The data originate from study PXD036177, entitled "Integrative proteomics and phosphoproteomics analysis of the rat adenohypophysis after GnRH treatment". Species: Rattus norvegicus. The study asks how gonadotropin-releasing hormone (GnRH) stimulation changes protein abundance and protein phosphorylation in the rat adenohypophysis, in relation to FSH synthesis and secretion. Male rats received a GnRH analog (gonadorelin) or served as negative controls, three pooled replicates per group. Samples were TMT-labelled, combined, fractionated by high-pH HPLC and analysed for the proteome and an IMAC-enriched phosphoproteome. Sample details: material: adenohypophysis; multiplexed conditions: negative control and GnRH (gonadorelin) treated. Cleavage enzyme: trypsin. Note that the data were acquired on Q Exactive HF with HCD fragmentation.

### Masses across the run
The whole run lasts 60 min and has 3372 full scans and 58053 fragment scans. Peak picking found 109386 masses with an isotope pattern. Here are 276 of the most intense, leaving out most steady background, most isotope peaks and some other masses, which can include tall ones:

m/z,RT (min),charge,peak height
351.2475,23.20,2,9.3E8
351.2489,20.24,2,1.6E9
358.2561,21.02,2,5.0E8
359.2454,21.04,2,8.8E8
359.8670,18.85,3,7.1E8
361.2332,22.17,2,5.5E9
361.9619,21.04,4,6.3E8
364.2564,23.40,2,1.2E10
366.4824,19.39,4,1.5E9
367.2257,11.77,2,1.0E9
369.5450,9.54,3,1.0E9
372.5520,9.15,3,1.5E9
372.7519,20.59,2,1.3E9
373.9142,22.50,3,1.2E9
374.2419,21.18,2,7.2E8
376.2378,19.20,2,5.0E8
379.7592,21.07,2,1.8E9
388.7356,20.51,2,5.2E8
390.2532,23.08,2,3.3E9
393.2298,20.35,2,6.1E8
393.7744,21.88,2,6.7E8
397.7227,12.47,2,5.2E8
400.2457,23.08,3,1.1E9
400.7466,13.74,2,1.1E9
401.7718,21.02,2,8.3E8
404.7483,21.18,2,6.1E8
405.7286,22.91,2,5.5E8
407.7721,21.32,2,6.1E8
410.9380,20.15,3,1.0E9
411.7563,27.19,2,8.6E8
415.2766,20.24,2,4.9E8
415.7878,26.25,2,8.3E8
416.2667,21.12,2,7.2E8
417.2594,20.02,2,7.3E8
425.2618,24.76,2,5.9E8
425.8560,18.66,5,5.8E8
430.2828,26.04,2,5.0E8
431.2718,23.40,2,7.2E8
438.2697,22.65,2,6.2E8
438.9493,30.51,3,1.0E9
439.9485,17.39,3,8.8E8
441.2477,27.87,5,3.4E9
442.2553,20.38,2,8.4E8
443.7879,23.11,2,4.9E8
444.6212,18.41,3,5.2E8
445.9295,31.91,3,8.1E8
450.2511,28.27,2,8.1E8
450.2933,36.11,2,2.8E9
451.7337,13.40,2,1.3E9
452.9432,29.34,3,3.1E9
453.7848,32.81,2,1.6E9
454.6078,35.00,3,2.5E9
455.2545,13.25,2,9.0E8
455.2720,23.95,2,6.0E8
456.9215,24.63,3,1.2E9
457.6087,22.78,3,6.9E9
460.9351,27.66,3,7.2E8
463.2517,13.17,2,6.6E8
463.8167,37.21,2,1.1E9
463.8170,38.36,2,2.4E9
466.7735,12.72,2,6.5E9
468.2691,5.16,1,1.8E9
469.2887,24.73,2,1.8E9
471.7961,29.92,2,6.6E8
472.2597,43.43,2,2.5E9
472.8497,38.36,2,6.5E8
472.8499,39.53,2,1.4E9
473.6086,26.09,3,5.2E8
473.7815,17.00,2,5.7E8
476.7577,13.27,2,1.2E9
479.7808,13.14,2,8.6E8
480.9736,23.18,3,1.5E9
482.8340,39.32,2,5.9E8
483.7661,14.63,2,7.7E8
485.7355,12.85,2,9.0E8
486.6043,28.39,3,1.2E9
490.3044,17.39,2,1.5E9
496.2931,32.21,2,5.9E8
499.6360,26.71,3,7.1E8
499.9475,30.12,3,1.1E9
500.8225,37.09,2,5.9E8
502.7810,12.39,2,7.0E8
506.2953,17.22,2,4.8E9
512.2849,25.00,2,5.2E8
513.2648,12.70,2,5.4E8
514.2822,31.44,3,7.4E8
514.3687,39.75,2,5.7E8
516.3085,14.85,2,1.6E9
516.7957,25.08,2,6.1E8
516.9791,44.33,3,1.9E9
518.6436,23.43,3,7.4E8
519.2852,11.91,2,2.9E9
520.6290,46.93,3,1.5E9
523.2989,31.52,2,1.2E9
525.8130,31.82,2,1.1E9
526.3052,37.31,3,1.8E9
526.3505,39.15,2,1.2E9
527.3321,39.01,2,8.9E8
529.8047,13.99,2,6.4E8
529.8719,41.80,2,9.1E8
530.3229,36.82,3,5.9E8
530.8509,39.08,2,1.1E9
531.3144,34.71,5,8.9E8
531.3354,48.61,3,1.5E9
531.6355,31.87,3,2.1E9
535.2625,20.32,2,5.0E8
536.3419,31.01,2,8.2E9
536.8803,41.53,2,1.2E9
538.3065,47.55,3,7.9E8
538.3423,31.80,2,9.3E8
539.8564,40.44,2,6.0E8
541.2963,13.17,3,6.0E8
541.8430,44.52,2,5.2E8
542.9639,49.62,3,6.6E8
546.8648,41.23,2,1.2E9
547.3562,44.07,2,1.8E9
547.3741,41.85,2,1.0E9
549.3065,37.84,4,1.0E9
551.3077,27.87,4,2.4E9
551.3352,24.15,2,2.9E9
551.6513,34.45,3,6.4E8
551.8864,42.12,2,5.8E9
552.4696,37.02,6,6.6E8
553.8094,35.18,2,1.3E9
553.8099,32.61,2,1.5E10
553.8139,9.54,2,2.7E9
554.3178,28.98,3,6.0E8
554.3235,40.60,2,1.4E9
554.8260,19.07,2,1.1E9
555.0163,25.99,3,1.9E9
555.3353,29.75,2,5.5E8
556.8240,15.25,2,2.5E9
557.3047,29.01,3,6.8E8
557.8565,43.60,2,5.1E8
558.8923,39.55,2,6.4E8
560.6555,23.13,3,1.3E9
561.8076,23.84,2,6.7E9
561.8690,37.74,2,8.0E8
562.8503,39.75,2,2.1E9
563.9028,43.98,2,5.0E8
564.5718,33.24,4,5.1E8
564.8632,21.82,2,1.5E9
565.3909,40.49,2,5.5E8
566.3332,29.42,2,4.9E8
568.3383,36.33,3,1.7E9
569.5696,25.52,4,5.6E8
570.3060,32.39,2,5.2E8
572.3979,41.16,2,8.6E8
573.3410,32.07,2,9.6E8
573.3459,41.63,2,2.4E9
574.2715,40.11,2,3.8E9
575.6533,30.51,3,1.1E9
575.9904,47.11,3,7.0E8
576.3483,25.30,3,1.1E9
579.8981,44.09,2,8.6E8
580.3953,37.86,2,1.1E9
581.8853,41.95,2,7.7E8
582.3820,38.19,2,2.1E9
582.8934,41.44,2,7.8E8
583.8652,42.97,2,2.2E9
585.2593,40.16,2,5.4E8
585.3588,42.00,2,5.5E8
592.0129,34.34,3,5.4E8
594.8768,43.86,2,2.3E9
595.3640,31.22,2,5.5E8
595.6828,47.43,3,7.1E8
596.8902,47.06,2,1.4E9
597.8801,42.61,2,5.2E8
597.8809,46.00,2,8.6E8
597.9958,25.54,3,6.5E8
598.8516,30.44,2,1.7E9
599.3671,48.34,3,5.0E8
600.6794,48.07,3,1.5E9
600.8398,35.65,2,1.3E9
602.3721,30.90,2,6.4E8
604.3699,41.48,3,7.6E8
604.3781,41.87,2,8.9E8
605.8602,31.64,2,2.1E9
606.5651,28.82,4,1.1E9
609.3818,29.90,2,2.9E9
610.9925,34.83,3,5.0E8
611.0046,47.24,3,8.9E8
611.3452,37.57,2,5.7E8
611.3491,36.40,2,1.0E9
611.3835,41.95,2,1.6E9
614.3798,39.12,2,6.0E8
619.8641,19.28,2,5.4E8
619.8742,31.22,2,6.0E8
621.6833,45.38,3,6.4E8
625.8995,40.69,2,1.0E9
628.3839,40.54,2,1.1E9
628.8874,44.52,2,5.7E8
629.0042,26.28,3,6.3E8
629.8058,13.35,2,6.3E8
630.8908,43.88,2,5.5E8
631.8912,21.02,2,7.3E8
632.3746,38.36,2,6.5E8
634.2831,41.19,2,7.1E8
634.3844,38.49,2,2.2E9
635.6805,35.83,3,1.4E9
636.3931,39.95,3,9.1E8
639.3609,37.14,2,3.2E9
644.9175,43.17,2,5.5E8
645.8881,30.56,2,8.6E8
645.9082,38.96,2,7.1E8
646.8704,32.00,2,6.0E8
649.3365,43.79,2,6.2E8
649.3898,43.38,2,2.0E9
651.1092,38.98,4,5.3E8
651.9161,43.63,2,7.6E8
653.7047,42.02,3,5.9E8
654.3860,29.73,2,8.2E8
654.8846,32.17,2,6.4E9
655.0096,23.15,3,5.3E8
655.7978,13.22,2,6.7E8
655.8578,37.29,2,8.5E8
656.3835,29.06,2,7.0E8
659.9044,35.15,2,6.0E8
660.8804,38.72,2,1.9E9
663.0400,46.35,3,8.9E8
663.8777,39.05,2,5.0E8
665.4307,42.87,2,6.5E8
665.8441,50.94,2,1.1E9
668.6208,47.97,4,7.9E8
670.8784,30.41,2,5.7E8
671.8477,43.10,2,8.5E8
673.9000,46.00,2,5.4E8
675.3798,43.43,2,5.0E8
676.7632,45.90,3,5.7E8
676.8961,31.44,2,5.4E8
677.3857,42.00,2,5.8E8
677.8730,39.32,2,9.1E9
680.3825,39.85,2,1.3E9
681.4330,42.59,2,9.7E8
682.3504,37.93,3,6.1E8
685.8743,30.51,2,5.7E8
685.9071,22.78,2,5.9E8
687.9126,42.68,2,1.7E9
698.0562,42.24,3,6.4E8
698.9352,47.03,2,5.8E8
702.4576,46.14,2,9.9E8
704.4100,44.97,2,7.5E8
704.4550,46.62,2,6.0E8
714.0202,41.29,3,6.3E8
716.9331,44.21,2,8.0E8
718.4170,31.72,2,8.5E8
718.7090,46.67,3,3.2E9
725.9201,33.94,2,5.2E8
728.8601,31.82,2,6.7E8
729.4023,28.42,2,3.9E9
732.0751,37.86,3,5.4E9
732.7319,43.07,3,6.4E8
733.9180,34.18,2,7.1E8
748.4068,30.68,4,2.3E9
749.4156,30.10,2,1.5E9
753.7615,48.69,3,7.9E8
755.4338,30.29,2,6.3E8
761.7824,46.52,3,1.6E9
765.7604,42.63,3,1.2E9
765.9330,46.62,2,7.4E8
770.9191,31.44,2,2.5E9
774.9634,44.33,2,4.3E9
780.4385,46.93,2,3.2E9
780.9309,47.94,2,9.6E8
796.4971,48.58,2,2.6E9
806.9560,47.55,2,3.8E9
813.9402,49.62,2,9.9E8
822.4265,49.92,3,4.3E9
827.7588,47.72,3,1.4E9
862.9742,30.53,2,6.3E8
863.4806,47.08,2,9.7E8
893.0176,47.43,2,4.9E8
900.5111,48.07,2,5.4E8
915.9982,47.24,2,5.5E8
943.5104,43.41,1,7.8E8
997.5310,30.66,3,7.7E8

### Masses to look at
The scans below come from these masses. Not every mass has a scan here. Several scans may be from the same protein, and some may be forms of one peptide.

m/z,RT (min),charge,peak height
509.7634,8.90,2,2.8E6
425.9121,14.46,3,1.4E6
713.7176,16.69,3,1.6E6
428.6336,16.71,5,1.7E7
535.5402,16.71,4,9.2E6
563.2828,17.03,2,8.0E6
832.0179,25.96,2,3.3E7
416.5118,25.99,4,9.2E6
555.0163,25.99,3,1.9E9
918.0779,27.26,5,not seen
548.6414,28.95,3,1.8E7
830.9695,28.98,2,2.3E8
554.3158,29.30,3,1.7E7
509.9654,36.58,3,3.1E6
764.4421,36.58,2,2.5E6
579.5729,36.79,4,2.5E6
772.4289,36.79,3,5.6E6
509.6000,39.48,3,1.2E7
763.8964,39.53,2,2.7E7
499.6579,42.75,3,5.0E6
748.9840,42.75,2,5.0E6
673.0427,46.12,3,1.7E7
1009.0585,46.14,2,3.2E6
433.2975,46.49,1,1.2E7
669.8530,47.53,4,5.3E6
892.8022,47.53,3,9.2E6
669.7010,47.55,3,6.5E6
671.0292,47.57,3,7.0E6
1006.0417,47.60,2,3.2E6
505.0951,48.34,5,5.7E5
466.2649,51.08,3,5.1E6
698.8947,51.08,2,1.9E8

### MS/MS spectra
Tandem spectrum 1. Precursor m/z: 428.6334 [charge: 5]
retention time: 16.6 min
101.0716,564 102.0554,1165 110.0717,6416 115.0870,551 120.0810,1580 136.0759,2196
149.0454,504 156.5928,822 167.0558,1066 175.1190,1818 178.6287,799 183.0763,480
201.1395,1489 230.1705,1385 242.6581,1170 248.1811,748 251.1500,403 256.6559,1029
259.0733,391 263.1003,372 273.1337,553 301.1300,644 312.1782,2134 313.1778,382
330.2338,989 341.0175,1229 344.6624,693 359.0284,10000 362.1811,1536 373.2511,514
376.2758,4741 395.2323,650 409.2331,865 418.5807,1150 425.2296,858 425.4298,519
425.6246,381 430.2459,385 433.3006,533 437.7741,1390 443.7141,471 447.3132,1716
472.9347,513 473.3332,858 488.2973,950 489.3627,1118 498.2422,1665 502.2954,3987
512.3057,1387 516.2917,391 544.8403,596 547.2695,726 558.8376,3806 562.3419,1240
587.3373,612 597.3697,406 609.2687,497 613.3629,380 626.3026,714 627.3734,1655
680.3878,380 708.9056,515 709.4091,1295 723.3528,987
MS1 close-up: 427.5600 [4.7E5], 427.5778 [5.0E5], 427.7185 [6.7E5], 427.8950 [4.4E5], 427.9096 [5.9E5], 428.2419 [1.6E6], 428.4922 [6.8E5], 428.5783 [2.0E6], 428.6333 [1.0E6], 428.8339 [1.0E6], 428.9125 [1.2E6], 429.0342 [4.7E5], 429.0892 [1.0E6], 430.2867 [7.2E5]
Explained peaks:
175.12	y1+
312.18	y2+
156.59	y2++
498.24	y4+
626.30	y5+
723.35	y6+
362.18	y6++
443.71	y7++
373.25	b3++
437.77	b4++
502.30	b5++
558.84	b6++
627.37	b7++
418.58	b7+++
708.91	b8++
472.93	b8+++
609.27	y5-NH3+
425.23	prec-NH3^5
251.15	internal LH
273.13	internal HY-CO
301.13	internal HY
101.07	Imm-Q
102.06	Imm-E
110.07	Imm-H
136.08	Imm-Y
230.17	intact tag
425.43	prec-NH3^5 isotope
Call: (+229.16)-SK(+229.16)AEELHYPQGEHR, high
Source protein: Reticulocalbin-2 (Rcn2, Q62703)

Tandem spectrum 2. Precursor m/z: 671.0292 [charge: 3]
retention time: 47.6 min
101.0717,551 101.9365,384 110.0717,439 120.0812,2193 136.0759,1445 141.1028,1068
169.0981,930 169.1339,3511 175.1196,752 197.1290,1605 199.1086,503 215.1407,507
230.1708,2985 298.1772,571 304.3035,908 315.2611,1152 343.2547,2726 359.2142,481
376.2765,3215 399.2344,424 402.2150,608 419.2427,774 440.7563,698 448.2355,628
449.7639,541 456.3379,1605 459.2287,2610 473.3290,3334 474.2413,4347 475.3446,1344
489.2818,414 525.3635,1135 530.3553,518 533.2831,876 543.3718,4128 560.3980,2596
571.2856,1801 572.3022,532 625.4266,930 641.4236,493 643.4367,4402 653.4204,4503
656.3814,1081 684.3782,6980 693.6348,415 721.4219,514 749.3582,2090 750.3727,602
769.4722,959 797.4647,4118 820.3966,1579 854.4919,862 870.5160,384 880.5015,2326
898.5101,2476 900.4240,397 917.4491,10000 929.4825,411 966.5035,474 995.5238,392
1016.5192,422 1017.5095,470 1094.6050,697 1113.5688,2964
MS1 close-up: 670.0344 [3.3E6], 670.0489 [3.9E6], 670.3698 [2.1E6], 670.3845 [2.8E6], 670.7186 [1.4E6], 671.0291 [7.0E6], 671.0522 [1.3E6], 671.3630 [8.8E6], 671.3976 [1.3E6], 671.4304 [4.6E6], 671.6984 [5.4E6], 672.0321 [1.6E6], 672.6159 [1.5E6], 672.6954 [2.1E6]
Explained peaks:
175.12	y1+
419.24	y3+
533.28	y4+
749.36	y6+
820.40	y7+
917.45	y8+
459.23	y8++
1016.52	y9+
1113.57	y10+
359.21	b1+
474.24	b2+
684.38	b4+
797.46	b5+
898.51	b6+
402.22	y3-NH3+
900.42	y8-NH3+
880.50	b6-H2O+
656.38	a4+
769.47	a5+
870.52	a6+
141.10	internal PA-CO
169.10	internal PA
169.13	internal PV-CO
197.13	internal PV
199.11	internal TP
215.14	internal LT
298.18	internal TPV
120.08	Imm-F
230.17	intact tag
Call: (+229.16)-EDPLLTPVPASENPFR, high
Source protein: Guanine nucleotide-binding protein subunit gamma (A0A9X9ZA26)

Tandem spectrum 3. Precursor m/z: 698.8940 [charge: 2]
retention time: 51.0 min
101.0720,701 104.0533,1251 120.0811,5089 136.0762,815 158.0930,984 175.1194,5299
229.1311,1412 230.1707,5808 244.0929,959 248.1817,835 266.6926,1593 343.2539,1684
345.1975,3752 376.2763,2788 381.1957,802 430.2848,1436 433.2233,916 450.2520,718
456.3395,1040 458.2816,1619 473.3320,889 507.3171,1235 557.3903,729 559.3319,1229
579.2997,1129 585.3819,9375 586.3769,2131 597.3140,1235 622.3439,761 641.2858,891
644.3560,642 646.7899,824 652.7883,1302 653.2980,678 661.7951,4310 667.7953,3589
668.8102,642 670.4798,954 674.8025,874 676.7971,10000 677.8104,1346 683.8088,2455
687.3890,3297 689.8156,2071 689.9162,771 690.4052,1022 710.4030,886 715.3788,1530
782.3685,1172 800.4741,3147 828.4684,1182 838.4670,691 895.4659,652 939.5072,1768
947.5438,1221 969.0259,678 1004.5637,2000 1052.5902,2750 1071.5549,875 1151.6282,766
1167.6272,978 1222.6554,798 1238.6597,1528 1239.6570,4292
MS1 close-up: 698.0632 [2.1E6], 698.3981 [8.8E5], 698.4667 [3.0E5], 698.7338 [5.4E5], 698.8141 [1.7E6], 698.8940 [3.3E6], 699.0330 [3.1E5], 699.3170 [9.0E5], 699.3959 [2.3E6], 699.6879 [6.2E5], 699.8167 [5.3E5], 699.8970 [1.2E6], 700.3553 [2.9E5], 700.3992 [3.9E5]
Explained peaks:
175.12	y1+
450.25	y4+
597.31	y5+
710.40	y6+
838.47	y7+
939.51	y8+
1052.59	y9+
345.20	b1+
458.28	b2+
559.33	b3+
687.39	b4+
800.47	b5+
947.54	b6+
1004.56	b7+
1151.63	b8+
158.09	y1-NH3+
229.13	y2-NH3+
433.22	y4-NH3+
430.28	a2+
101.07	Imm-Q
120.08	Imm-F
230.17	intact tag
Call: (+229.16)-DLTQLFGFAR, high
Source protein: Dipeptidyl peptidase 2 (Dpp7, Q9EPB1)

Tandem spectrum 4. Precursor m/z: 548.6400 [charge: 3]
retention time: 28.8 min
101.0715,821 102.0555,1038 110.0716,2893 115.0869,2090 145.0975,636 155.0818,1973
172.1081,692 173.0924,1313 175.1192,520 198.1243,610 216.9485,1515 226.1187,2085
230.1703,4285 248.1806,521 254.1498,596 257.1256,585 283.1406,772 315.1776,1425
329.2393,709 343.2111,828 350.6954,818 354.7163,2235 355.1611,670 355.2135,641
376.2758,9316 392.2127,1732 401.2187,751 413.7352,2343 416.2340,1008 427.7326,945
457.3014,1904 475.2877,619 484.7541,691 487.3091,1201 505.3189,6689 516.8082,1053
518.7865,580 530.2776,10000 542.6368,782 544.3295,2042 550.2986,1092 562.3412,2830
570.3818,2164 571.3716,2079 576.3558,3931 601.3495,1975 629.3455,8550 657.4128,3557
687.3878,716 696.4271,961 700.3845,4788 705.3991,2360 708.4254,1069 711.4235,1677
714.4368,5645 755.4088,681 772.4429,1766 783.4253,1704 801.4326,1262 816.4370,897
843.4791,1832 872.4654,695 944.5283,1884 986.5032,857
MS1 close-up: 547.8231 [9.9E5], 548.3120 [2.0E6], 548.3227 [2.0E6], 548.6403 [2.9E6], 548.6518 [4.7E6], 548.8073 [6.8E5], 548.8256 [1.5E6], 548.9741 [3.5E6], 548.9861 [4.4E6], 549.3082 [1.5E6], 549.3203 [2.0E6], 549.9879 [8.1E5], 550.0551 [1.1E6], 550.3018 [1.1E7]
Explained peaks:
376.28	y1+
505.32	y2+
562.34	y3+
772.44	y5+
843.48	y6+
944.53	y7+
416.23	b2+
530.28	b3+
629.35	b4+
700.38	b5+
801.43	b6+
872.47	b7+
487.31	y2-H2O+
544.33	y3-H2O+
657.41	y4-H2O+
755.41	y5-NH3+
783.43	b6-H2O+
601.35	a4+
542.64	prec-H2O+++
145.10	internal AT-CO
155.08	internal AT-H2O
173.09	internal AT
102.06	Imm-E
230.17	intact tag
Call: (+229.16)-DANVATAN(-17.03)LGEK(+229.16), medium
Source protein: Secretogranin-1 (Chgb, O35314), if the peptide is right

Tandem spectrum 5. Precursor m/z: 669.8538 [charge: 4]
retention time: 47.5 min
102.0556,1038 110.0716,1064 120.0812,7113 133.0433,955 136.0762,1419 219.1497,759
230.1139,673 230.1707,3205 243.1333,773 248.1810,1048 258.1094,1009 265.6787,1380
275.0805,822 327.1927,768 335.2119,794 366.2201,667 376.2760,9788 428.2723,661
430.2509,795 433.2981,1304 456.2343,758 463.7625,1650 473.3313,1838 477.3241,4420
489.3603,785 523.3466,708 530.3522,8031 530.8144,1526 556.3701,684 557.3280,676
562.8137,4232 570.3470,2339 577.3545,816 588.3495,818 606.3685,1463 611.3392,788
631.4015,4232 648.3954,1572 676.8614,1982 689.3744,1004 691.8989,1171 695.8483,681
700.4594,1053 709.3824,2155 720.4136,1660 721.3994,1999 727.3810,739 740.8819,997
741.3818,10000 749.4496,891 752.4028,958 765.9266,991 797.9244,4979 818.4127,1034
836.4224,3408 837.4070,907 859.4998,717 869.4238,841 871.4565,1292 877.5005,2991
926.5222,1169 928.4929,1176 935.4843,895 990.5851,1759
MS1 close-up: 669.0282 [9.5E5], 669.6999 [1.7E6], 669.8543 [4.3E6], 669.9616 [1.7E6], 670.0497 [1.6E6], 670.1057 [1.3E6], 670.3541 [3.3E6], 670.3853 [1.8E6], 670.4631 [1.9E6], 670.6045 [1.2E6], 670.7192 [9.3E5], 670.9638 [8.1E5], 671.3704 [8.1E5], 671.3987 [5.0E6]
Explained peaks:
376.28	y1+
477.32	y2+
606.37	y3+
721.40	y4+
836.42	y5+
935.48	y6+
562.81	b5++
611.34	b6++
676.86	b7++
741.38	b8++
797.92	b9++
871.46	b10++
818.41	y5-H2O+
243.13	internal EI
102.06	Imm-E
120.08	Imm-F
230.17	intact tag
Call: (+229.16)-K(+229.16)FM(+15.99)QDPMEIFVDDETK(+229.16), high
Source protein: Spliceosome RNA helicase Ddx39b (Ddx39b, Q63413)

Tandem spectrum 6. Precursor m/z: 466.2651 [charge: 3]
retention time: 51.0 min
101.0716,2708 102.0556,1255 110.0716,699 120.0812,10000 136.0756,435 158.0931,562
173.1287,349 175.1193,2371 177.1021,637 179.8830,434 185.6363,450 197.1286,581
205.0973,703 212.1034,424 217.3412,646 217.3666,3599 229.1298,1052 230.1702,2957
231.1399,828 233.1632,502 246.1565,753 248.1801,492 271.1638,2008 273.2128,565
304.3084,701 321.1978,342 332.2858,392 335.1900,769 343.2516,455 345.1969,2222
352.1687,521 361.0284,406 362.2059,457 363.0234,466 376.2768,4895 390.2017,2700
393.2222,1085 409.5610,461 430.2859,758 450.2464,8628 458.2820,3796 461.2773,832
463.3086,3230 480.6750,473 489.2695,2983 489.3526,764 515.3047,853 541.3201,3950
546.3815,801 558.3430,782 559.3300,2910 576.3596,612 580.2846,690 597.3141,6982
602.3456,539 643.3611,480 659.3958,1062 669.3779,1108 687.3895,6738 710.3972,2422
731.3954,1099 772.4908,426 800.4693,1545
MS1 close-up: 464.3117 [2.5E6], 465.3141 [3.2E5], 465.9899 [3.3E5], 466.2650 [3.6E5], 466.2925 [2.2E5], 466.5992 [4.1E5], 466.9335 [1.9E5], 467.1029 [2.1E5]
Same neutral mass as scan 3, at another charge and at about the same time. The peaks in common include that scan's b2+, b3+, b4+, b5+, y1+, y4+, y5+ and y6+.
Explained peaks:
175.12	y1+
246.16	y2+
393.22	y3+
450.25	y4+
597.31	y5+
710.40	y6+
345.20	b1+
458.28	b2+
559.33	b3+
687.39	b4+
800.47	b5+
158.09	y1-NH3+
229.13	y2-NH3+
580.28	y5-NH3+
541.32	b3-H2O+
669.38	b4-H2O+
430.29	a2+
659.40	a4+
177.10	internal FG-CO
205.10	internal FG
352.17	internal FGF
101.07	Imm-Q
120.08	Imm-F
230.17	intact tag
Call: (+229.16)-DLTQLFGFAR, high
Source protein: Dipeptidyl peptidase 2 (Dpp7, Q9EPB1)

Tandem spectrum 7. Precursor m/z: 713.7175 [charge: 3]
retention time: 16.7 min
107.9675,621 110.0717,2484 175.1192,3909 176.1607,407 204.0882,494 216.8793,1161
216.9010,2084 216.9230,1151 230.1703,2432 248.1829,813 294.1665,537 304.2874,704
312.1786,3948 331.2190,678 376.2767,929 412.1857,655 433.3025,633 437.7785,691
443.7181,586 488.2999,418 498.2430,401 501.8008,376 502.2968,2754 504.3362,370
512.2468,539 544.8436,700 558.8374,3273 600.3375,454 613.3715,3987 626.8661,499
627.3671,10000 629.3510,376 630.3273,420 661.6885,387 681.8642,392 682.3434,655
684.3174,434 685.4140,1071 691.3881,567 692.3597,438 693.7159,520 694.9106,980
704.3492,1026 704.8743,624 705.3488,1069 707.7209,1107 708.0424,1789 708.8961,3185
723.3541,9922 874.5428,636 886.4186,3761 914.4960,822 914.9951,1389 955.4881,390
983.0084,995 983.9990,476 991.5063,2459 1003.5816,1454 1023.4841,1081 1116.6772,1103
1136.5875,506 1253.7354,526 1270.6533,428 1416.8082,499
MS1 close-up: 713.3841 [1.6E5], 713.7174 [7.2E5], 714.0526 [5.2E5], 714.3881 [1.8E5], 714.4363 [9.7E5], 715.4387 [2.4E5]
Same neutral mass as scan 1, at another charge and at about the same time. The peaks in common include that scan's b6++, b7++, b8++, y1+, y2+, y4+, y6+ and y7++.
Explained peaks:
175.12	y1+
312.18	y2+
498.24	y4+
723.35	y6+
886.42	y7+
443.72	y7++
1023.48	y8+
512.25	y8++
874.54	b4+
437.78	b4++
1003.58	b5+
502.30	b5++
1116.68	b6+
558.84	b6++
1253.74	b7+
627.37	b7++
1416.81	b8+
708.90	b8++
914.50	b12++
983.01	b13++
294.17	y2-H2O+
705.35	y6-H2O+
707.72	prec-H2O+++
708.04	prec-NH3+++
412.19	internal PQGE
110.07	Imm-H
230.17	intact tag
915.00	b12++ isotope
Call: (+229.16)-SK(+229.16)AEELHYPQGEHR, high
Source protein: Reticulocalbin-2 (Rcn2, Q62703)

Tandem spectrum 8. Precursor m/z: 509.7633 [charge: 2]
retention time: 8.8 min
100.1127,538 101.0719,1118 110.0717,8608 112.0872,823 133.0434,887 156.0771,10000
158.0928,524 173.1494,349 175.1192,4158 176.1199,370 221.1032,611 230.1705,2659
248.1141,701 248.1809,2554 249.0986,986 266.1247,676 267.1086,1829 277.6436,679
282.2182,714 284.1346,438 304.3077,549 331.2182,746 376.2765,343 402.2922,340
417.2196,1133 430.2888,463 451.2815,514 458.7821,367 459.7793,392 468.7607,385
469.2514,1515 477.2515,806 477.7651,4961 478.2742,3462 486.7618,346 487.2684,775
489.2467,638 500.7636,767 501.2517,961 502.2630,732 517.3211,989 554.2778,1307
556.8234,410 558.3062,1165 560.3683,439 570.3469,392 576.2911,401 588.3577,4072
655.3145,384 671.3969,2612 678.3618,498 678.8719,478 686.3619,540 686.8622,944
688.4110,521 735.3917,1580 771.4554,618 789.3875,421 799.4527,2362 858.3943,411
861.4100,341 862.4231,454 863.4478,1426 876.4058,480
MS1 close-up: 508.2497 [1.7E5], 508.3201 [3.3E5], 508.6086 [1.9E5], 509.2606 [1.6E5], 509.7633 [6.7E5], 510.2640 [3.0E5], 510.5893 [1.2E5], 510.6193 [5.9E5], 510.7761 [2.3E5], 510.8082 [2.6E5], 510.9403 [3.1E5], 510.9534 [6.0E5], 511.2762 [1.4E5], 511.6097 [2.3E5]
Explained peaks:
156.08	y1+
284.13	y2+
331.22	b1+
430.29	b2+
517.32	b3+
588.36	b4+
735.39	b5+
863.45	b6+
266.12	y2-H2O+
267.11	y2-NH3+
570.35	b4-H2O+
671.40	b5-CH4SO+
799.45	b6-CH4SO+
402.29	a2+
477.77	prec-CH4SO++
500.76	prec-H2O++
501.25	prec-NH3++
101.07	Imm-Q
110.07	Imm-H
230.17	intact tag
Call: (+229.16)-TVSAM(+15.99)QH, high
Source protein: Pyridoxal kinase (Pdxk, O35331)

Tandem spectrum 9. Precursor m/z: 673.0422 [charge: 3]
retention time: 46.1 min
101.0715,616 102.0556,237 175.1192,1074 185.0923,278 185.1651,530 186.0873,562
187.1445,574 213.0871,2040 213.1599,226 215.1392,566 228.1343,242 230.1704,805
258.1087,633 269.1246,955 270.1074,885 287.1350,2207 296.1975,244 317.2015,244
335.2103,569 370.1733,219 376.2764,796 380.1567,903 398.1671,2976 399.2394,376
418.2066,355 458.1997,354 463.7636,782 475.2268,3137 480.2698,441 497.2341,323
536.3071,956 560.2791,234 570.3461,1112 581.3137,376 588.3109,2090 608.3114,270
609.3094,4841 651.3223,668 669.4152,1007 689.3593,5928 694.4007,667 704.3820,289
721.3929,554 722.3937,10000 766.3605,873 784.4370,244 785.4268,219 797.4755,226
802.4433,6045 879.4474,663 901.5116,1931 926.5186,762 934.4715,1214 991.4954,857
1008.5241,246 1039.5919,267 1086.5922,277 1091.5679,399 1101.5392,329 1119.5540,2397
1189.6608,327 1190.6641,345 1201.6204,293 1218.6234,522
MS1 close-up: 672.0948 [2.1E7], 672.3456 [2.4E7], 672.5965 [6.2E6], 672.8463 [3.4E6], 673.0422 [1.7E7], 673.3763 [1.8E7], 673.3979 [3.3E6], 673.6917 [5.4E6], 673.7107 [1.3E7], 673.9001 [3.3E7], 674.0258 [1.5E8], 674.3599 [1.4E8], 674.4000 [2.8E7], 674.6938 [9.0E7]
Explained peaks:
376.28	y1+
536.31	y2+
766.36	y4+
879.45	y5+
570.35	b4+
669.42	b5+
797.48	b6+
926.52	b7+
1039.59	b8+
101.07	Imm-Q
102.06	Imm-E
230.17	intact tag
Call: (+229.16)-TPAAVQELVLDN(+0.98)C(+57.02)K(+229.16), fairly high
Source protein: Acidic leucine-rich nuclear phosphoprotein 32 family member B (Anp32b, Q9EST6)

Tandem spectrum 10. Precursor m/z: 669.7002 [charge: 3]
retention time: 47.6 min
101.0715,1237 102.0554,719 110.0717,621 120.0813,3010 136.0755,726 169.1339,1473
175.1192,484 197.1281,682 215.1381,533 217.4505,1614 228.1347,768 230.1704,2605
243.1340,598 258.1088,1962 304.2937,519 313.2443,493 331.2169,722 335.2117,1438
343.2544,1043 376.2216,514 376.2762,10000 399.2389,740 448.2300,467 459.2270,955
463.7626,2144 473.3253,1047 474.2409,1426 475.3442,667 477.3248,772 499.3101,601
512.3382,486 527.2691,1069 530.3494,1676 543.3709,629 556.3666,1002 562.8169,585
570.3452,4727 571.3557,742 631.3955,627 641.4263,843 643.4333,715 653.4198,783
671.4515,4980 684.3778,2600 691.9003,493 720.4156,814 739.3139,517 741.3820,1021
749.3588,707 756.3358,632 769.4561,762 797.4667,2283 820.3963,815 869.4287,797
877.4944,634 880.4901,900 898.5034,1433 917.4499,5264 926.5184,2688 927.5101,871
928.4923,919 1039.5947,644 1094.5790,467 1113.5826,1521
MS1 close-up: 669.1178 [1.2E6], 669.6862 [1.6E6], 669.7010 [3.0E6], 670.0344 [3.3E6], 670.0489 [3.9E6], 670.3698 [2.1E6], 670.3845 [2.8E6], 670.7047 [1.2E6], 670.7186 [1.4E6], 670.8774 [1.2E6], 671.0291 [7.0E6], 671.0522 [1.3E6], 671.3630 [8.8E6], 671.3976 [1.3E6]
Against scan 9, the neutral mass is about 10.03 Da lighter. Shared peaks include that scan's b4+, b6+, b7+, b8+ and y1+. Shifted by that mass: scan 9's y4+ to 756.34, y5+ to 869.43.
Explained peaks:
376.28	y1+
527.27	y2+
756.34	y4+
869.43	y5+
331.22	b1+
499.31	b3+
570.35	b4+
797.47	b6+
926.52	b7+
1039.59	b8+
739.31	y4-NH3+
101.07	Imm-Q
102.06	Imm-E
230.17	intact tag
Call: (+229.16)-TPAAVQELVLDNC(+47.98)K(+229.16), fairly high
Source protein: Acidic leucine-rich nuclear phosphoprotein 32 family member B (Anp32b, Q9EST6)

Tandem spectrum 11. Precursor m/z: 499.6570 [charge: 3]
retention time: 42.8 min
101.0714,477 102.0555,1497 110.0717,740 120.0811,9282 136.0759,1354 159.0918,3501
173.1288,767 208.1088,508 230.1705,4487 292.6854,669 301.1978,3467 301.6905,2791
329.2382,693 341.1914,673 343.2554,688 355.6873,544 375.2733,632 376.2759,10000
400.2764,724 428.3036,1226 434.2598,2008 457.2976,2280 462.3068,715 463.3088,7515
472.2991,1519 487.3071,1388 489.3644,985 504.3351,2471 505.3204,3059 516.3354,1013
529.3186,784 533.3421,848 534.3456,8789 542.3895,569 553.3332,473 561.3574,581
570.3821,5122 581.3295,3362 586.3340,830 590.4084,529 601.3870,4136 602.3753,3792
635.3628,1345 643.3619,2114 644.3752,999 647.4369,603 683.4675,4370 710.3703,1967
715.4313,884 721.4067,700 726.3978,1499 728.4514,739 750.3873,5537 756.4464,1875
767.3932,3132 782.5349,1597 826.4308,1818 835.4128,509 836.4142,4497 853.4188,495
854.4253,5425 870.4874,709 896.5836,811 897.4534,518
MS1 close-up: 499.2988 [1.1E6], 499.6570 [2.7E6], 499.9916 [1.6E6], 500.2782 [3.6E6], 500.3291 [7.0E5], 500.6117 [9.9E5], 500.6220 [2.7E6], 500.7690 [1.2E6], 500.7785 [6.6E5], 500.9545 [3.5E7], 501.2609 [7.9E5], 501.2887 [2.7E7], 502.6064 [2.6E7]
Explained peaks:
376.28	y1+
504.34	y2+
601.39	y3+
301.20	y3++
715.43	y4+
329.24	b1+
457.30	b2+
570.38	b3+
683.47	b4+
782.53	b5+
896.58	b6+
487.31	y2-NH3+
292.69	y3-NH3++
542.39	a3+
101.07	Imm-Q
230.17	intact tag
Call: (+229.16)-VQLLVNPQK(+229.16), high
Source protein: Origin recognition complex subunit 2 (Orc2, Q75PQ8)
Probably co-isolated: (+229.16)-LEYDFPEK(+229.16), 3+, precursor 500.28. Ions: b2+ 472.30, y2+ 505.32, y3+ 602.38, b3+ 635.36, b4+ 750.39, b5+ 897.45

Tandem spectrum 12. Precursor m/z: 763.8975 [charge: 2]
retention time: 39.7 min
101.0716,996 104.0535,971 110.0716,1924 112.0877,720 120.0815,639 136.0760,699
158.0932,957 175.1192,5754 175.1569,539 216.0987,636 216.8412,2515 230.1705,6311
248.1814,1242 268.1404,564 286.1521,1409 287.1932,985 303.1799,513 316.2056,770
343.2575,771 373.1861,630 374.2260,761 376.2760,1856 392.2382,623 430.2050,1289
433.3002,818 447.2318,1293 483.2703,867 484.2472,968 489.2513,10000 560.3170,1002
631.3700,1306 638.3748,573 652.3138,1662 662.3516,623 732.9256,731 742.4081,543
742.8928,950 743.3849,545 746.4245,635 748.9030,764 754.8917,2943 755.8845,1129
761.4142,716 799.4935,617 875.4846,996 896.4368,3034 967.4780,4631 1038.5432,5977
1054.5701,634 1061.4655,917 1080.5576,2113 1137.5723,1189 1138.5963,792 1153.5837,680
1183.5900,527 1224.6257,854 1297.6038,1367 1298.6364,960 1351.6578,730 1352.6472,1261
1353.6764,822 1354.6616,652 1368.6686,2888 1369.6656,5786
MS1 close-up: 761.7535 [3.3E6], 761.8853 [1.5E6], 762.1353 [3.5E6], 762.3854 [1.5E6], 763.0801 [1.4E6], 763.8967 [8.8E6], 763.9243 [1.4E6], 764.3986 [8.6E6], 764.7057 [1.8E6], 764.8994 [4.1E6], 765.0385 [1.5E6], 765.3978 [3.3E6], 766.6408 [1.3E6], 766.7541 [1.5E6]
Explained peaks:
175.12	y1+
303.18	y2+
447.23	y4+
560.32	y5+
875.48	y8+
1038.54	y9+
1153.58	y10+
287.19	b1+
374.23	b2+
489.25	b3+
652.31	b4+
896.44	b6+
967.48	b7+
1080.56	b8+
1137.57	b9+
1224.63	b10+
1352.65	b11+
158.09	y1-NH3+
286.15	y2-NH3+
373.19	y3-NH3+
430.21	y4-NH3+
754.89	prec-H2O++
216.10	internal SQ
101.07	Imm-Q
104.05	Imm-M
112.09	Imm-R-NH3
136.08	Imm-Y
230.17	intact tag
Call: (+229.16)-GSDYLMALGSQR, high
Source protein: Pyridoxal kinase (Pdxk, O35331)

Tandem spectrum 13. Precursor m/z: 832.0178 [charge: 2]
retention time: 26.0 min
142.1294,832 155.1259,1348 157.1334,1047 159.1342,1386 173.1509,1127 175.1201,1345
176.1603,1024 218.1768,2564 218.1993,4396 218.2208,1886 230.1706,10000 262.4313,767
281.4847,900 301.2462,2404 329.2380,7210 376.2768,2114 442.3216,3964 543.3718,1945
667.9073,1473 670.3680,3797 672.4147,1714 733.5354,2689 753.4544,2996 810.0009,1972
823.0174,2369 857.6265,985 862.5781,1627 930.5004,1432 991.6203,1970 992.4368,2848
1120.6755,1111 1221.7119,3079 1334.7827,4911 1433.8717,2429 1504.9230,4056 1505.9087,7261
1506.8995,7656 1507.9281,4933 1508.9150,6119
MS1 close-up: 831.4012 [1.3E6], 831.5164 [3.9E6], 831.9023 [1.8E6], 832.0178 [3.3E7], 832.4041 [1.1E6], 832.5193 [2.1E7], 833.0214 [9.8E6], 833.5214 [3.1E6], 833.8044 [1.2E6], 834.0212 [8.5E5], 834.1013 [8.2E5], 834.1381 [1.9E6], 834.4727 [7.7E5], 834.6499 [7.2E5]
Explained peaks:
376.28	y1+
733.54	y2+
862.58	y3+
991.62	y4+
1221.71	y6+
667.91	y7++
329.24	b1+
442.32	b2+
543.37	b3+
672.41	b4+
930.50	b6+
301.25	a1+
823.02	prec-H2O++
230.17	intact tag
Call: (+229.16)-VLTEEEK(+229.16)K(+229.16), high
Source protein: Secretogranin-1 (Chgb, O35314)

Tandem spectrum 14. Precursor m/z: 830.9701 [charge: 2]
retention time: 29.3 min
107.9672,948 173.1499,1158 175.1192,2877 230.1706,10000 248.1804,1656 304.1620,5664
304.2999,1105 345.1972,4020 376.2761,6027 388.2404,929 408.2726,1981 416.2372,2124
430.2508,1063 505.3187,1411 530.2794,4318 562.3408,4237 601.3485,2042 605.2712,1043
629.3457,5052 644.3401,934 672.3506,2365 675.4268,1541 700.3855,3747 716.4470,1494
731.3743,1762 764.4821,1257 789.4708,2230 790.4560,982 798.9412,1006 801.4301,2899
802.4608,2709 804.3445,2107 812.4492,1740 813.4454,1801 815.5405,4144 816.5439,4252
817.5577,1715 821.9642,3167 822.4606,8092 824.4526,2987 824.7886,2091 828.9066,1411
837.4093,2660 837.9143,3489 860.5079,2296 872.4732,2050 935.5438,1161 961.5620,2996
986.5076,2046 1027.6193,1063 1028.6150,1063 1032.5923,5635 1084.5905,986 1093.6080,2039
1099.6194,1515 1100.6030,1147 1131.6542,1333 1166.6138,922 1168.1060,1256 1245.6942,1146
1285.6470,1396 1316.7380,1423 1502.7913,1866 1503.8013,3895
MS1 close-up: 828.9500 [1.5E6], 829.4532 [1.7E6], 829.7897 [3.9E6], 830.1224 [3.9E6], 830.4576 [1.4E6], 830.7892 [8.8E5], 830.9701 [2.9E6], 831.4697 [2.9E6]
Explained peaks:
376.28	y1+
505.32	y2+
562.34	y3+
675.43	y4+
789.47	y5+
860.51	y6+
961.56	y7+
1032.59	y8+
1131.65	y9+
1245.69	y10+
1316.74	y11+
345.20	b1+
416.24	b2+
530.28	b3+
629.35	b4+
700.39	b5+
801.43	b6+
872.47	b7+
986.51	b8+
1285.65	b11+
388.24	a2+
601.35	a4+
821.96	prec-H2O++
822.46	prec-NH3++
230.17	intact tag
Call: (+229.16)-DANVATANLGEK(+229.16), high
Source protein: Secretogranin-1 (Chgb, O35314)

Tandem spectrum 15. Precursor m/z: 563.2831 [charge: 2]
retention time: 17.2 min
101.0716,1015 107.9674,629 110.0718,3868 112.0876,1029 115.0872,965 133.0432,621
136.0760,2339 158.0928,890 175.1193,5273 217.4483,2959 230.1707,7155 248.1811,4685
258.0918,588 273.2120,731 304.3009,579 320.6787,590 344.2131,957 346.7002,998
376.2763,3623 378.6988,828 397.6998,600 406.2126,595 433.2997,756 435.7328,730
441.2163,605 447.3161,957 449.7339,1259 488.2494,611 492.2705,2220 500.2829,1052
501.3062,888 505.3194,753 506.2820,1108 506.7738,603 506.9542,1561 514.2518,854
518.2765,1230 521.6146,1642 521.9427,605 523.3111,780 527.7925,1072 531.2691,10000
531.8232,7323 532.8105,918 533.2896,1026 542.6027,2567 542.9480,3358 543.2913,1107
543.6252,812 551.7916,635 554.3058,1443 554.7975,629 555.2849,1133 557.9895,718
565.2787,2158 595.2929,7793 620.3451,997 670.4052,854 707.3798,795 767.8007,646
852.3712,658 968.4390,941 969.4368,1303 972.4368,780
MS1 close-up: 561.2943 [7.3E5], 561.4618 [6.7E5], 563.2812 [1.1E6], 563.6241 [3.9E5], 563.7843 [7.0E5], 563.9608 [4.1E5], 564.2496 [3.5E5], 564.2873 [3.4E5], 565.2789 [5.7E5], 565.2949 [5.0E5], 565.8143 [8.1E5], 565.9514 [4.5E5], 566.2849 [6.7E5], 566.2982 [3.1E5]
Explained peaks:
175.12	y1+
531.27	y4+
595.29	b3+
852.37	b5+
158.09	y1-NH3+
514.25	y4-NH3+
112.09	Imm-R-NH3
133.04	Imm-C(cam)
136.08	Imm-Y
230.17	intact tag
Call: (+229.16)-YSDPC(+57.02)VR, medium
Source protein: Kelch repeat and BTB (POZ) domain containing 2 (Predicted), isoform CRA_a (Kbtbd2, A6K117), if the peptide is right

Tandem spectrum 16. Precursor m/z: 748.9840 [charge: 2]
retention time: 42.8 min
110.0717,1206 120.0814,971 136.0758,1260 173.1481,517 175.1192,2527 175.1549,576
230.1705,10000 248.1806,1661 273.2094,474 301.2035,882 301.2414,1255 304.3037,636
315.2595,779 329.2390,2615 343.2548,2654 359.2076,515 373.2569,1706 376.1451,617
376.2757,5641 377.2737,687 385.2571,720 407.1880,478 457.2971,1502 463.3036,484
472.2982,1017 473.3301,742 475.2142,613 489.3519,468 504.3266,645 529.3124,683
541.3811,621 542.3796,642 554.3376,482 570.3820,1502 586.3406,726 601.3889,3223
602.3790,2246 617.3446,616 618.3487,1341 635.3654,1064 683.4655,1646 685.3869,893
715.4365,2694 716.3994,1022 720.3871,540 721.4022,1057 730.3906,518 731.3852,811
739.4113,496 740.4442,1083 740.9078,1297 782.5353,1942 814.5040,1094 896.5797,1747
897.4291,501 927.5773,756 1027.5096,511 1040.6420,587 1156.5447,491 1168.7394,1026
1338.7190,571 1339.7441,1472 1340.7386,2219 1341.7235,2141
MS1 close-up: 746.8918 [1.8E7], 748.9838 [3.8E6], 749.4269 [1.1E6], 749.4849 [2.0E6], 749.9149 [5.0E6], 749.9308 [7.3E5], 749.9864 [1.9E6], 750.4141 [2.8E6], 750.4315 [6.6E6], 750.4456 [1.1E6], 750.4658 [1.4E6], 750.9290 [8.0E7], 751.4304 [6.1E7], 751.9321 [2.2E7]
The same neutral mass as scan 11, at another charge and at about the same time. Recurring here: that scan's b2+, b3+, b4+, b5+, b6+, y1+, y3+ and y4+.
Explained peaks:
376.28	y1+
601.39	y3+
715.44	y4+
814.50	y5+
927.58	y6+
1168.74	y8+
329.24	b1+
457.30	b2+
570.38	b3+
683.47	b4+
782.54	b5+
896.58	b6+
301.24	a1+
230.17	intact tag
Call: (+229.16)-VQLLVNPQK(+229.16), high
Source protein: Origin recognition complex subunit 2 (Orc2, Q75PQ8)

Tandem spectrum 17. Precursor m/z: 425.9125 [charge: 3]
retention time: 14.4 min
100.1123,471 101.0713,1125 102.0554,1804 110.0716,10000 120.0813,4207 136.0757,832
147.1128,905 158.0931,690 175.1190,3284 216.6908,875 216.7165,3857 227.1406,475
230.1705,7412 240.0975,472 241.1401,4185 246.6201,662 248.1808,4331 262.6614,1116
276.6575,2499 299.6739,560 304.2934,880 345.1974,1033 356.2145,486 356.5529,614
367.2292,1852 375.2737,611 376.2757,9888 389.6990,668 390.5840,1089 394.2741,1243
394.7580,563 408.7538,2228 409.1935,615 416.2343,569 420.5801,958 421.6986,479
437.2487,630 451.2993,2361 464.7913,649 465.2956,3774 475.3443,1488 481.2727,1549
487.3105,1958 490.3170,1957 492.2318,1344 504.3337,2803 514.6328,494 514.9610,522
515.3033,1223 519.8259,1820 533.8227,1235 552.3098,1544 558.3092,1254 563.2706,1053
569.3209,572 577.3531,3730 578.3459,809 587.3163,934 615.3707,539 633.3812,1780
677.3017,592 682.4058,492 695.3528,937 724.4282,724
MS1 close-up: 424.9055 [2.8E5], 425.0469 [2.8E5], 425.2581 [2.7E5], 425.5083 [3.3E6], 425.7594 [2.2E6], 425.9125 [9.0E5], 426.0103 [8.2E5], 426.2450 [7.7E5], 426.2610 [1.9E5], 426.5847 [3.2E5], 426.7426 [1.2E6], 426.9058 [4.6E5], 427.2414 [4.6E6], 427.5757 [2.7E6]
Explained peaks:
376.28	y1+
490.32	y2+
577.35	y3+
367.23	b1+
481.27	b2+
241.14	b2++
552.31	b3+
276.66	b3++
110.07	Imm-H
120.08	Imm-F
230.17	intact tag
Call: (+229.16)-HNAFSNK(+229.16), fairly high
Source protein: Secretogranin-1 (Chgb, O35314)

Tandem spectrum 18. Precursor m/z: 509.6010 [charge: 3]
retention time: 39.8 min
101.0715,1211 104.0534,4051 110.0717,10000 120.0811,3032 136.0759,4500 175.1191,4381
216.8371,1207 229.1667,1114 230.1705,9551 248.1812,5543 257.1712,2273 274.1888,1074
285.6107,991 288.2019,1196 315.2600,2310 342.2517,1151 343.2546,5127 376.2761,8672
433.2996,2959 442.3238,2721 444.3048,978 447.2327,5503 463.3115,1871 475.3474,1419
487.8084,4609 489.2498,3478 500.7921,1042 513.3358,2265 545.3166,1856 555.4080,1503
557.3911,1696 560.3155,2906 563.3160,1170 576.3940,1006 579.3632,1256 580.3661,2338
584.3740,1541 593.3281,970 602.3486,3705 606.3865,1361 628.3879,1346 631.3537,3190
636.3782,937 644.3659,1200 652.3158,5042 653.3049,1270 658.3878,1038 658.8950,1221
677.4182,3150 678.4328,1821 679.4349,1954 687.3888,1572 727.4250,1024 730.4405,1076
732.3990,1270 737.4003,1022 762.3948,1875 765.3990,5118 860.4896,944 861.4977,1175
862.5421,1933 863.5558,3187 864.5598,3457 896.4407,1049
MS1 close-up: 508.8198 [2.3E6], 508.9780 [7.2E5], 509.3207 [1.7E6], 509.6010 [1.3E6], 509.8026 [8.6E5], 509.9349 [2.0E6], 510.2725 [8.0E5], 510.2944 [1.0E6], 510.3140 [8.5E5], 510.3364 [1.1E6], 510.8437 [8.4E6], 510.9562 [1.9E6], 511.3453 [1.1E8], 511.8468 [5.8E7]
Same neutral mass as scan 12, in a different charge state and at about the same time. Shared peaks include that scan's b3+, b4+, b6+, y1+, y4+ and y5+.
Explained peaks:
175.12	y1+
447.23	y4+
560.32	y5+
631.35	y6+
762.39	y7+
489.25	b3+
652.32	b4+
765.40	b5+
896.44	b6+
737.40	a5+
101.07	Imm-Q
104.05	Imm-M
136.08	Imm-Y
230.17	intact tag
Call: (+229.16)-GSDYLMALGSQR, high
Source protein: Pyridoxal kinase (Pdxk, O35331)

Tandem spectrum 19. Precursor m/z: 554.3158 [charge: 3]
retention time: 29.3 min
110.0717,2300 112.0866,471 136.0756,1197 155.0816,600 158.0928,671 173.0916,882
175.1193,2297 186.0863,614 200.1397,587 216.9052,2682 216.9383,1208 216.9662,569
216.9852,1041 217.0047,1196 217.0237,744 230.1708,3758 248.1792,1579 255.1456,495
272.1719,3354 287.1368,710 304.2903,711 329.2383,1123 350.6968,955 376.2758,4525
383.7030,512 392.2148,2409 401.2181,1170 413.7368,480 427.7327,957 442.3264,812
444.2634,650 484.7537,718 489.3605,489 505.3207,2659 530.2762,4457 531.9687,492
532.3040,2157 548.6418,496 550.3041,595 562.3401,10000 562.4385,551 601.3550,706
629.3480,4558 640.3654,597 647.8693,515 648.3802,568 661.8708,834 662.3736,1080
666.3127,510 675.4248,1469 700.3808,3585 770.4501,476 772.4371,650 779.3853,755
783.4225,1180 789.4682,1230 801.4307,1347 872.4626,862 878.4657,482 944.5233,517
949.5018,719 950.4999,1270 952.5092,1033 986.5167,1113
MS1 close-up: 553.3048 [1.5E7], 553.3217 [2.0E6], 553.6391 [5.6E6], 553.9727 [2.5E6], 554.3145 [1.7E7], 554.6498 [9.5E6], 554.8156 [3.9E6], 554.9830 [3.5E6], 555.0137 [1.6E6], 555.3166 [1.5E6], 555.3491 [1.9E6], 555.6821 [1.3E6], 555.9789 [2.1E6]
The same neutral mass as scan 14, in a different charge state and at about the same time. Shared peaks include that scan's b6+, b7+, b8+, y1+, y2+, y3+, y4+ and y5+.
Explained peaks:
376.28	y1+
505.32	y2+
562.34	y3+
675.42	y4+
789.47	y5+
530.28	b3+
629.35	b4+
700.38	b5+
801.43	b6+
872.46	b7+
986.52	b8+
772.44	y5-NH3+
944.52	y7-NH3+
783.42	b6-H2O+
601.36	a4+
548.64	prec-NH3+++
155.08	internal AT-H2O
158.09	internal AN-CO
173.09	internal AT
186.09	internal AN
287.14	internal TAN
230.17	intact tag
Call: (+229.16)-DANVATANLGEK(+229.16), high
Source protein: Secretogranin-1 (Chgb, O35314)

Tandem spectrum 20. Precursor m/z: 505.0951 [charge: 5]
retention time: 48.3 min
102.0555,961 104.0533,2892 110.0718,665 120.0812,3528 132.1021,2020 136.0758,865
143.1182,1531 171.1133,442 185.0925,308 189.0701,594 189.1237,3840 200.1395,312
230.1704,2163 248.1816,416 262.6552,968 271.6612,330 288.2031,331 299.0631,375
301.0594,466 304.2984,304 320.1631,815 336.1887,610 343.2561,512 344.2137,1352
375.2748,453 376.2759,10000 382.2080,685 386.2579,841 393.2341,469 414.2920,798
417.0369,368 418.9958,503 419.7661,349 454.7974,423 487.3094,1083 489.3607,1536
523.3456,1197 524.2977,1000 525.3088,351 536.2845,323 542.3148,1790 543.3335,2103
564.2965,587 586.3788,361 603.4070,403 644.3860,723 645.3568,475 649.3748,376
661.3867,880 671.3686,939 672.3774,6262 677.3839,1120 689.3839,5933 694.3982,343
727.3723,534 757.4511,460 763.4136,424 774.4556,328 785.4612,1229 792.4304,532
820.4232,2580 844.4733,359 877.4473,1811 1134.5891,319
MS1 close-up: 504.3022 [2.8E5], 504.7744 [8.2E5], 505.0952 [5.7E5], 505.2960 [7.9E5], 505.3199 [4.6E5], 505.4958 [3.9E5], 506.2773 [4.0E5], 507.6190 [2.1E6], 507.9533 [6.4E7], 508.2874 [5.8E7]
Explained peaks:
376.28	y1+
489.36	y2+
603.41	y3+
343.26	b1+
414.29	b2+
543.33	b3+
672.38	b4+
785.46	b5+
586.38	y3-NH3+
844.47	y6-NH3+
644.39	a4+
536.28	internal PSLTH
102.06	Imm-E
110.07	Imm-H
230.17	intact tag
Call: (+229.16)-LAEELPSLTHLNLSGNNLK(+229.16), high
Source protein: Acidic leucine-rich nuclear phosphoprotein 32 family member B (Anp32b, Q9EST6)

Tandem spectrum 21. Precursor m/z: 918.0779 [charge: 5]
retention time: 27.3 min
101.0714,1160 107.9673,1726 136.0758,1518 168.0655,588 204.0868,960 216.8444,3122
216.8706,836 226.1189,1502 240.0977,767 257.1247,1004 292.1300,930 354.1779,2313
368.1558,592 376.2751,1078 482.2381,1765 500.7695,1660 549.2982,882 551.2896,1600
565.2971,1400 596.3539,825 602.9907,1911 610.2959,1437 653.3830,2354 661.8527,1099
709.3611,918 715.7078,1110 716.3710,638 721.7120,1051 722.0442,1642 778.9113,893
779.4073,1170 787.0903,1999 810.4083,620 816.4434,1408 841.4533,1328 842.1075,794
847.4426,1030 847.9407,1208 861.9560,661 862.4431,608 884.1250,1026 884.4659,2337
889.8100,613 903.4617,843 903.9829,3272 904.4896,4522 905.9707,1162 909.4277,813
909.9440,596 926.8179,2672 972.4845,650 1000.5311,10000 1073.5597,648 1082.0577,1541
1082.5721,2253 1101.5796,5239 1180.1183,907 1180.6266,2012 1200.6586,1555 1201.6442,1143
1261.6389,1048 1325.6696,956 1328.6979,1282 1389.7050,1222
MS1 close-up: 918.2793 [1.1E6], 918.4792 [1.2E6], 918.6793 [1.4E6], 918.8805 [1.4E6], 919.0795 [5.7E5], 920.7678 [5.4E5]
Explained peaks: -
Call: no reliable match

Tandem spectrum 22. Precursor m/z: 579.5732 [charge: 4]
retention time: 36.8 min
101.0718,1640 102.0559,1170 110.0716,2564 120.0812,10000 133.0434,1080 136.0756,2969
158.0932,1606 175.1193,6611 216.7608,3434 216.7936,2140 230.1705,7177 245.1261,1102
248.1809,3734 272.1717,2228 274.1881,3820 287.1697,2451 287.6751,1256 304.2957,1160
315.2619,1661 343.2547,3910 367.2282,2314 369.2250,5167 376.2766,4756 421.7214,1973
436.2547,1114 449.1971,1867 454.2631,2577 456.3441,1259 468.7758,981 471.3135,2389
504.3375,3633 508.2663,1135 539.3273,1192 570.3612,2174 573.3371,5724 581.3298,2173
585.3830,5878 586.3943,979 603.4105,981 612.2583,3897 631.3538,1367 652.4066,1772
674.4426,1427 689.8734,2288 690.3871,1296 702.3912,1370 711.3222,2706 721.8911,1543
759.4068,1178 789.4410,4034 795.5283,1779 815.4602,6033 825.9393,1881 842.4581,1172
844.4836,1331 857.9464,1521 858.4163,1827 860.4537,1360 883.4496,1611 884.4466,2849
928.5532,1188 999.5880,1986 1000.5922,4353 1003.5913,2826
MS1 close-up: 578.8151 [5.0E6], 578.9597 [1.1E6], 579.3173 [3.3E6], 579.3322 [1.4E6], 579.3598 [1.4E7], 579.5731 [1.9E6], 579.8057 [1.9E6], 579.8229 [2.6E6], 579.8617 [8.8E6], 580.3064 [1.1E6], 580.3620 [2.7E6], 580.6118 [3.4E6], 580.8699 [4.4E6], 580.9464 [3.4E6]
Explained peaks:
376.28	y1+
504.34	y2+
603.41	y3+
674.44	y4+
702.39	y10++
367.23	b1+
539.33	b3+
652.41	b4+
815.46	b5+
101.07	Imm-Q
102.06	Imm-E
110.07	Imm-H
136.08	Imm-Y
230.17	intact tag
Call: (+229.16)-HATIYPTEEELQAVQK(+229.16), high
Source protein: Zinc finger RNA-binding protein (Zfr, Q562A2)

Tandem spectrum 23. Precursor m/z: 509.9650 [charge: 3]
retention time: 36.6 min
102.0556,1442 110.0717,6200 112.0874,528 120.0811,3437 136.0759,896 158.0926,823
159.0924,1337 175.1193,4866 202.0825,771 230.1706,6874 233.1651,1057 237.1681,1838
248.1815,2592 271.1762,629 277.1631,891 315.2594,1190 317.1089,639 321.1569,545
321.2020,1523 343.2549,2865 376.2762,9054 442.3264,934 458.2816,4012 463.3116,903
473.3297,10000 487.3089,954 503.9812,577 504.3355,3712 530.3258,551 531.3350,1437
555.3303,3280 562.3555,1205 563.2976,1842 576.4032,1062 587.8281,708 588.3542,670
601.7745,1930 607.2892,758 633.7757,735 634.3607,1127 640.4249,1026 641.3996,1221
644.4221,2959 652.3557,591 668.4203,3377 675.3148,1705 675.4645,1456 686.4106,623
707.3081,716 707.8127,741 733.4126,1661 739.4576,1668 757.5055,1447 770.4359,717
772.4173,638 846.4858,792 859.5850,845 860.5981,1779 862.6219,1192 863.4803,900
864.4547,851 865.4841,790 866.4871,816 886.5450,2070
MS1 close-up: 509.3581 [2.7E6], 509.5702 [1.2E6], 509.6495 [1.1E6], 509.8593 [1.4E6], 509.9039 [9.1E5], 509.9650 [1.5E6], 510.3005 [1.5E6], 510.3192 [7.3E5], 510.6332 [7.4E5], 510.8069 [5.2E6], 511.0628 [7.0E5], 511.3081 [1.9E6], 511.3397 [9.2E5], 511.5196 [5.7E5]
Explained peaks:
376.28	y1+
473.33	y2+
237.17	y2++
588.35	y3+
343.25	b1+
458.28	b2+
555.33	b3+
668.42	b4+
739.46	b5+
315.26	a1+
640.42	a4+
317.11	internal SND
230.17	intact tag
Call: (+229.16)-IDPLASNDPK(+229.16), high
Source protein: Origin recognition complex subunit 2 (Orc2, Q75PQ8)
Probably co-isolated: (+229.16)-ITSLIEHQK(+229.16), 3+, precursor 509.65. Ions: y2+ 504.34, b3+ 531.34, b4+ 644.42, b5+ 757.51, y4+ 770.44, b6+ 886.55

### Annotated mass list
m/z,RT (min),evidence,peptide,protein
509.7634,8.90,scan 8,(+229.16)-TVSAM(+15.99)QH,Pdxk
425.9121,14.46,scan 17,(+229.16)-HNAFSNK(+229.16),Chgb
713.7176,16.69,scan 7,(+229.16)-SK(+229.16)AEELHYPQGEHR,Rcn2
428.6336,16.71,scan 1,(+229.16)-SK(+229.16)AEELHYPQGEHR,Rcn2
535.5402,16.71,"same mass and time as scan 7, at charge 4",(+229.16)-SK(+229.16)AEELHYPQGEHR,Rcn2
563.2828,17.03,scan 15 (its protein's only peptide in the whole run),(+229.16)-YSDPC(+57.02)VR (uncertain),"Kbtbd2, if the peptide is right (rests on one peptide)"
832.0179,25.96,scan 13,(+229.16)-VLTEEEK(+229.16)K(+229.16),Chgb
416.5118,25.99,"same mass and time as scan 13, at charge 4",(+229.16)-VLTEEEK(+229.16)K(+229.16),Chgb
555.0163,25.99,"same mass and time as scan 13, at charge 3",(+229.16)-VLTEEEK(+229.16)K(+229.16),Chgb
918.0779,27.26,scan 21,not assigned,-
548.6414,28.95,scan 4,(+229.16)-DANVATAN(-17.03)LGEK(+229.16) (uncertain),"Chgb, if the peptide is right"
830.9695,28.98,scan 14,(+229.16)-DANVATANLGEK(+229.16),Chgb
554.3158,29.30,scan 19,(+229.16)-DANVATANLGEK(+229.16),Chgb
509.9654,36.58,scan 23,(+229.16)-IDPLASNDPK(+229.16),Orc2
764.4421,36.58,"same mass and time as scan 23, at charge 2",(+229.16)-IDPLASNDPK(+229.16),Orc2
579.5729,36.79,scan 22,(+229.16)-HATIYPTEEELQAVQK(+229.16),Zfr
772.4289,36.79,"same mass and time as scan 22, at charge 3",(+229.16)-HATIYPTEEELQAVQK(+229.16),Zfr
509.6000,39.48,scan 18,(+229.16)-GSDYLMALGSQR,Pdxk
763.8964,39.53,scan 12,(+229.16)-GSDYLMALGSQR,Pdxk
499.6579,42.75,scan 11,(+229.16)-VQLLVNPQK(+229.16),Orc2
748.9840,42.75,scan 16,(+229.16)-VQLLVNPQK(+229.16),Orc2
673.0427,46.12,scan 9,(+229.16)-TPAAVQELVLDN(+0.98)C(+57.02)K(+229.16),Anp32b
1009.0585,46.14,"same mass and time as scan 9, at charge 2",(+229.16)-TPAAVQELVLDN(+0.98)C(+57.02)K(+229.16),Anp32b
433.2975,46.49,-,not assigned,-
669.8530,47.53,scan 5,(+229.16)-K(+229.16)FM(+15.99)QDPMEIFVDDETK(+229.16),Ddx39b
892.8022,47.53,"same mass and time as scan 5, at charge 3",(+229.16)-K(+229.16)FM(+15.99)QDPMEIFVDDETK(+229.16),Ddx39b
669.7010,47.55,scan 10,(+229.16)-TPAAVQELVLDNC(+47.98)K(+229.16),Anp32b
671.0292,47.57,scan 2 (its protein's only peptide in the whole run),(+229.16)-EDPLLTPVPASENPFR,Guanine nucleotide-binding protein subunit gamma (A0A9X9ZA26) (rests on one peptide)
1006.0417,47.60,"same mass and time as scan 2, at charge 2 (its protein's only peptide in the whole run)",(+229.16)-EDPLLTPVPASENPFR,Guanine nucleotide-binding protein subunit gamma (A0A9X9ZA26) (rests on one peptide)
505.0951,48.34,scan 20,(+229.16)-LAEELPSLTHLNLSGNNLK(+229.16),Anp32b
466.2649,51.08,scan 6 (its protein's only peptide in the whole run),(+229.16)-DLTQLFGFAR,Dpp7 (rests on one peptide)
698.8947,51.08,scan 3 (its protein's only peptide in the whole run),(+229.16)-DLTQLFGFAR,Dpp7 (rests on one peptide)

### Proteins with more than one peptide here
- Scans 8, 12 and 18: 2 peptides of Pyridoxal kinase (Pdxk, O35331). These scans cover residues 195-206 and 259-265 of its 312 residues.
- Scans 9, 10 and 20: 2 peptides of Acidic leucine-rich nuclear phosphoprotein 32 family member B (Anp32b, Q9EST6). These scans cover residues 15-28 and 83-101 of its 272 residues.
- Scans 11, 16 and 23: 2 peptides of Origin recognition complex subunit 2 (Orc2, Q75PQ8). These scans cover residues 40-48 and 120-129 of its 576 residues.
- Scans 13, 14, 17 and 19: 3 peptides of Secretogranin-1 (Chgb, O35314). These scans cover residues 194-200, 311-322 and 645-652 of its 675 residues. Scan 4 may belong here too.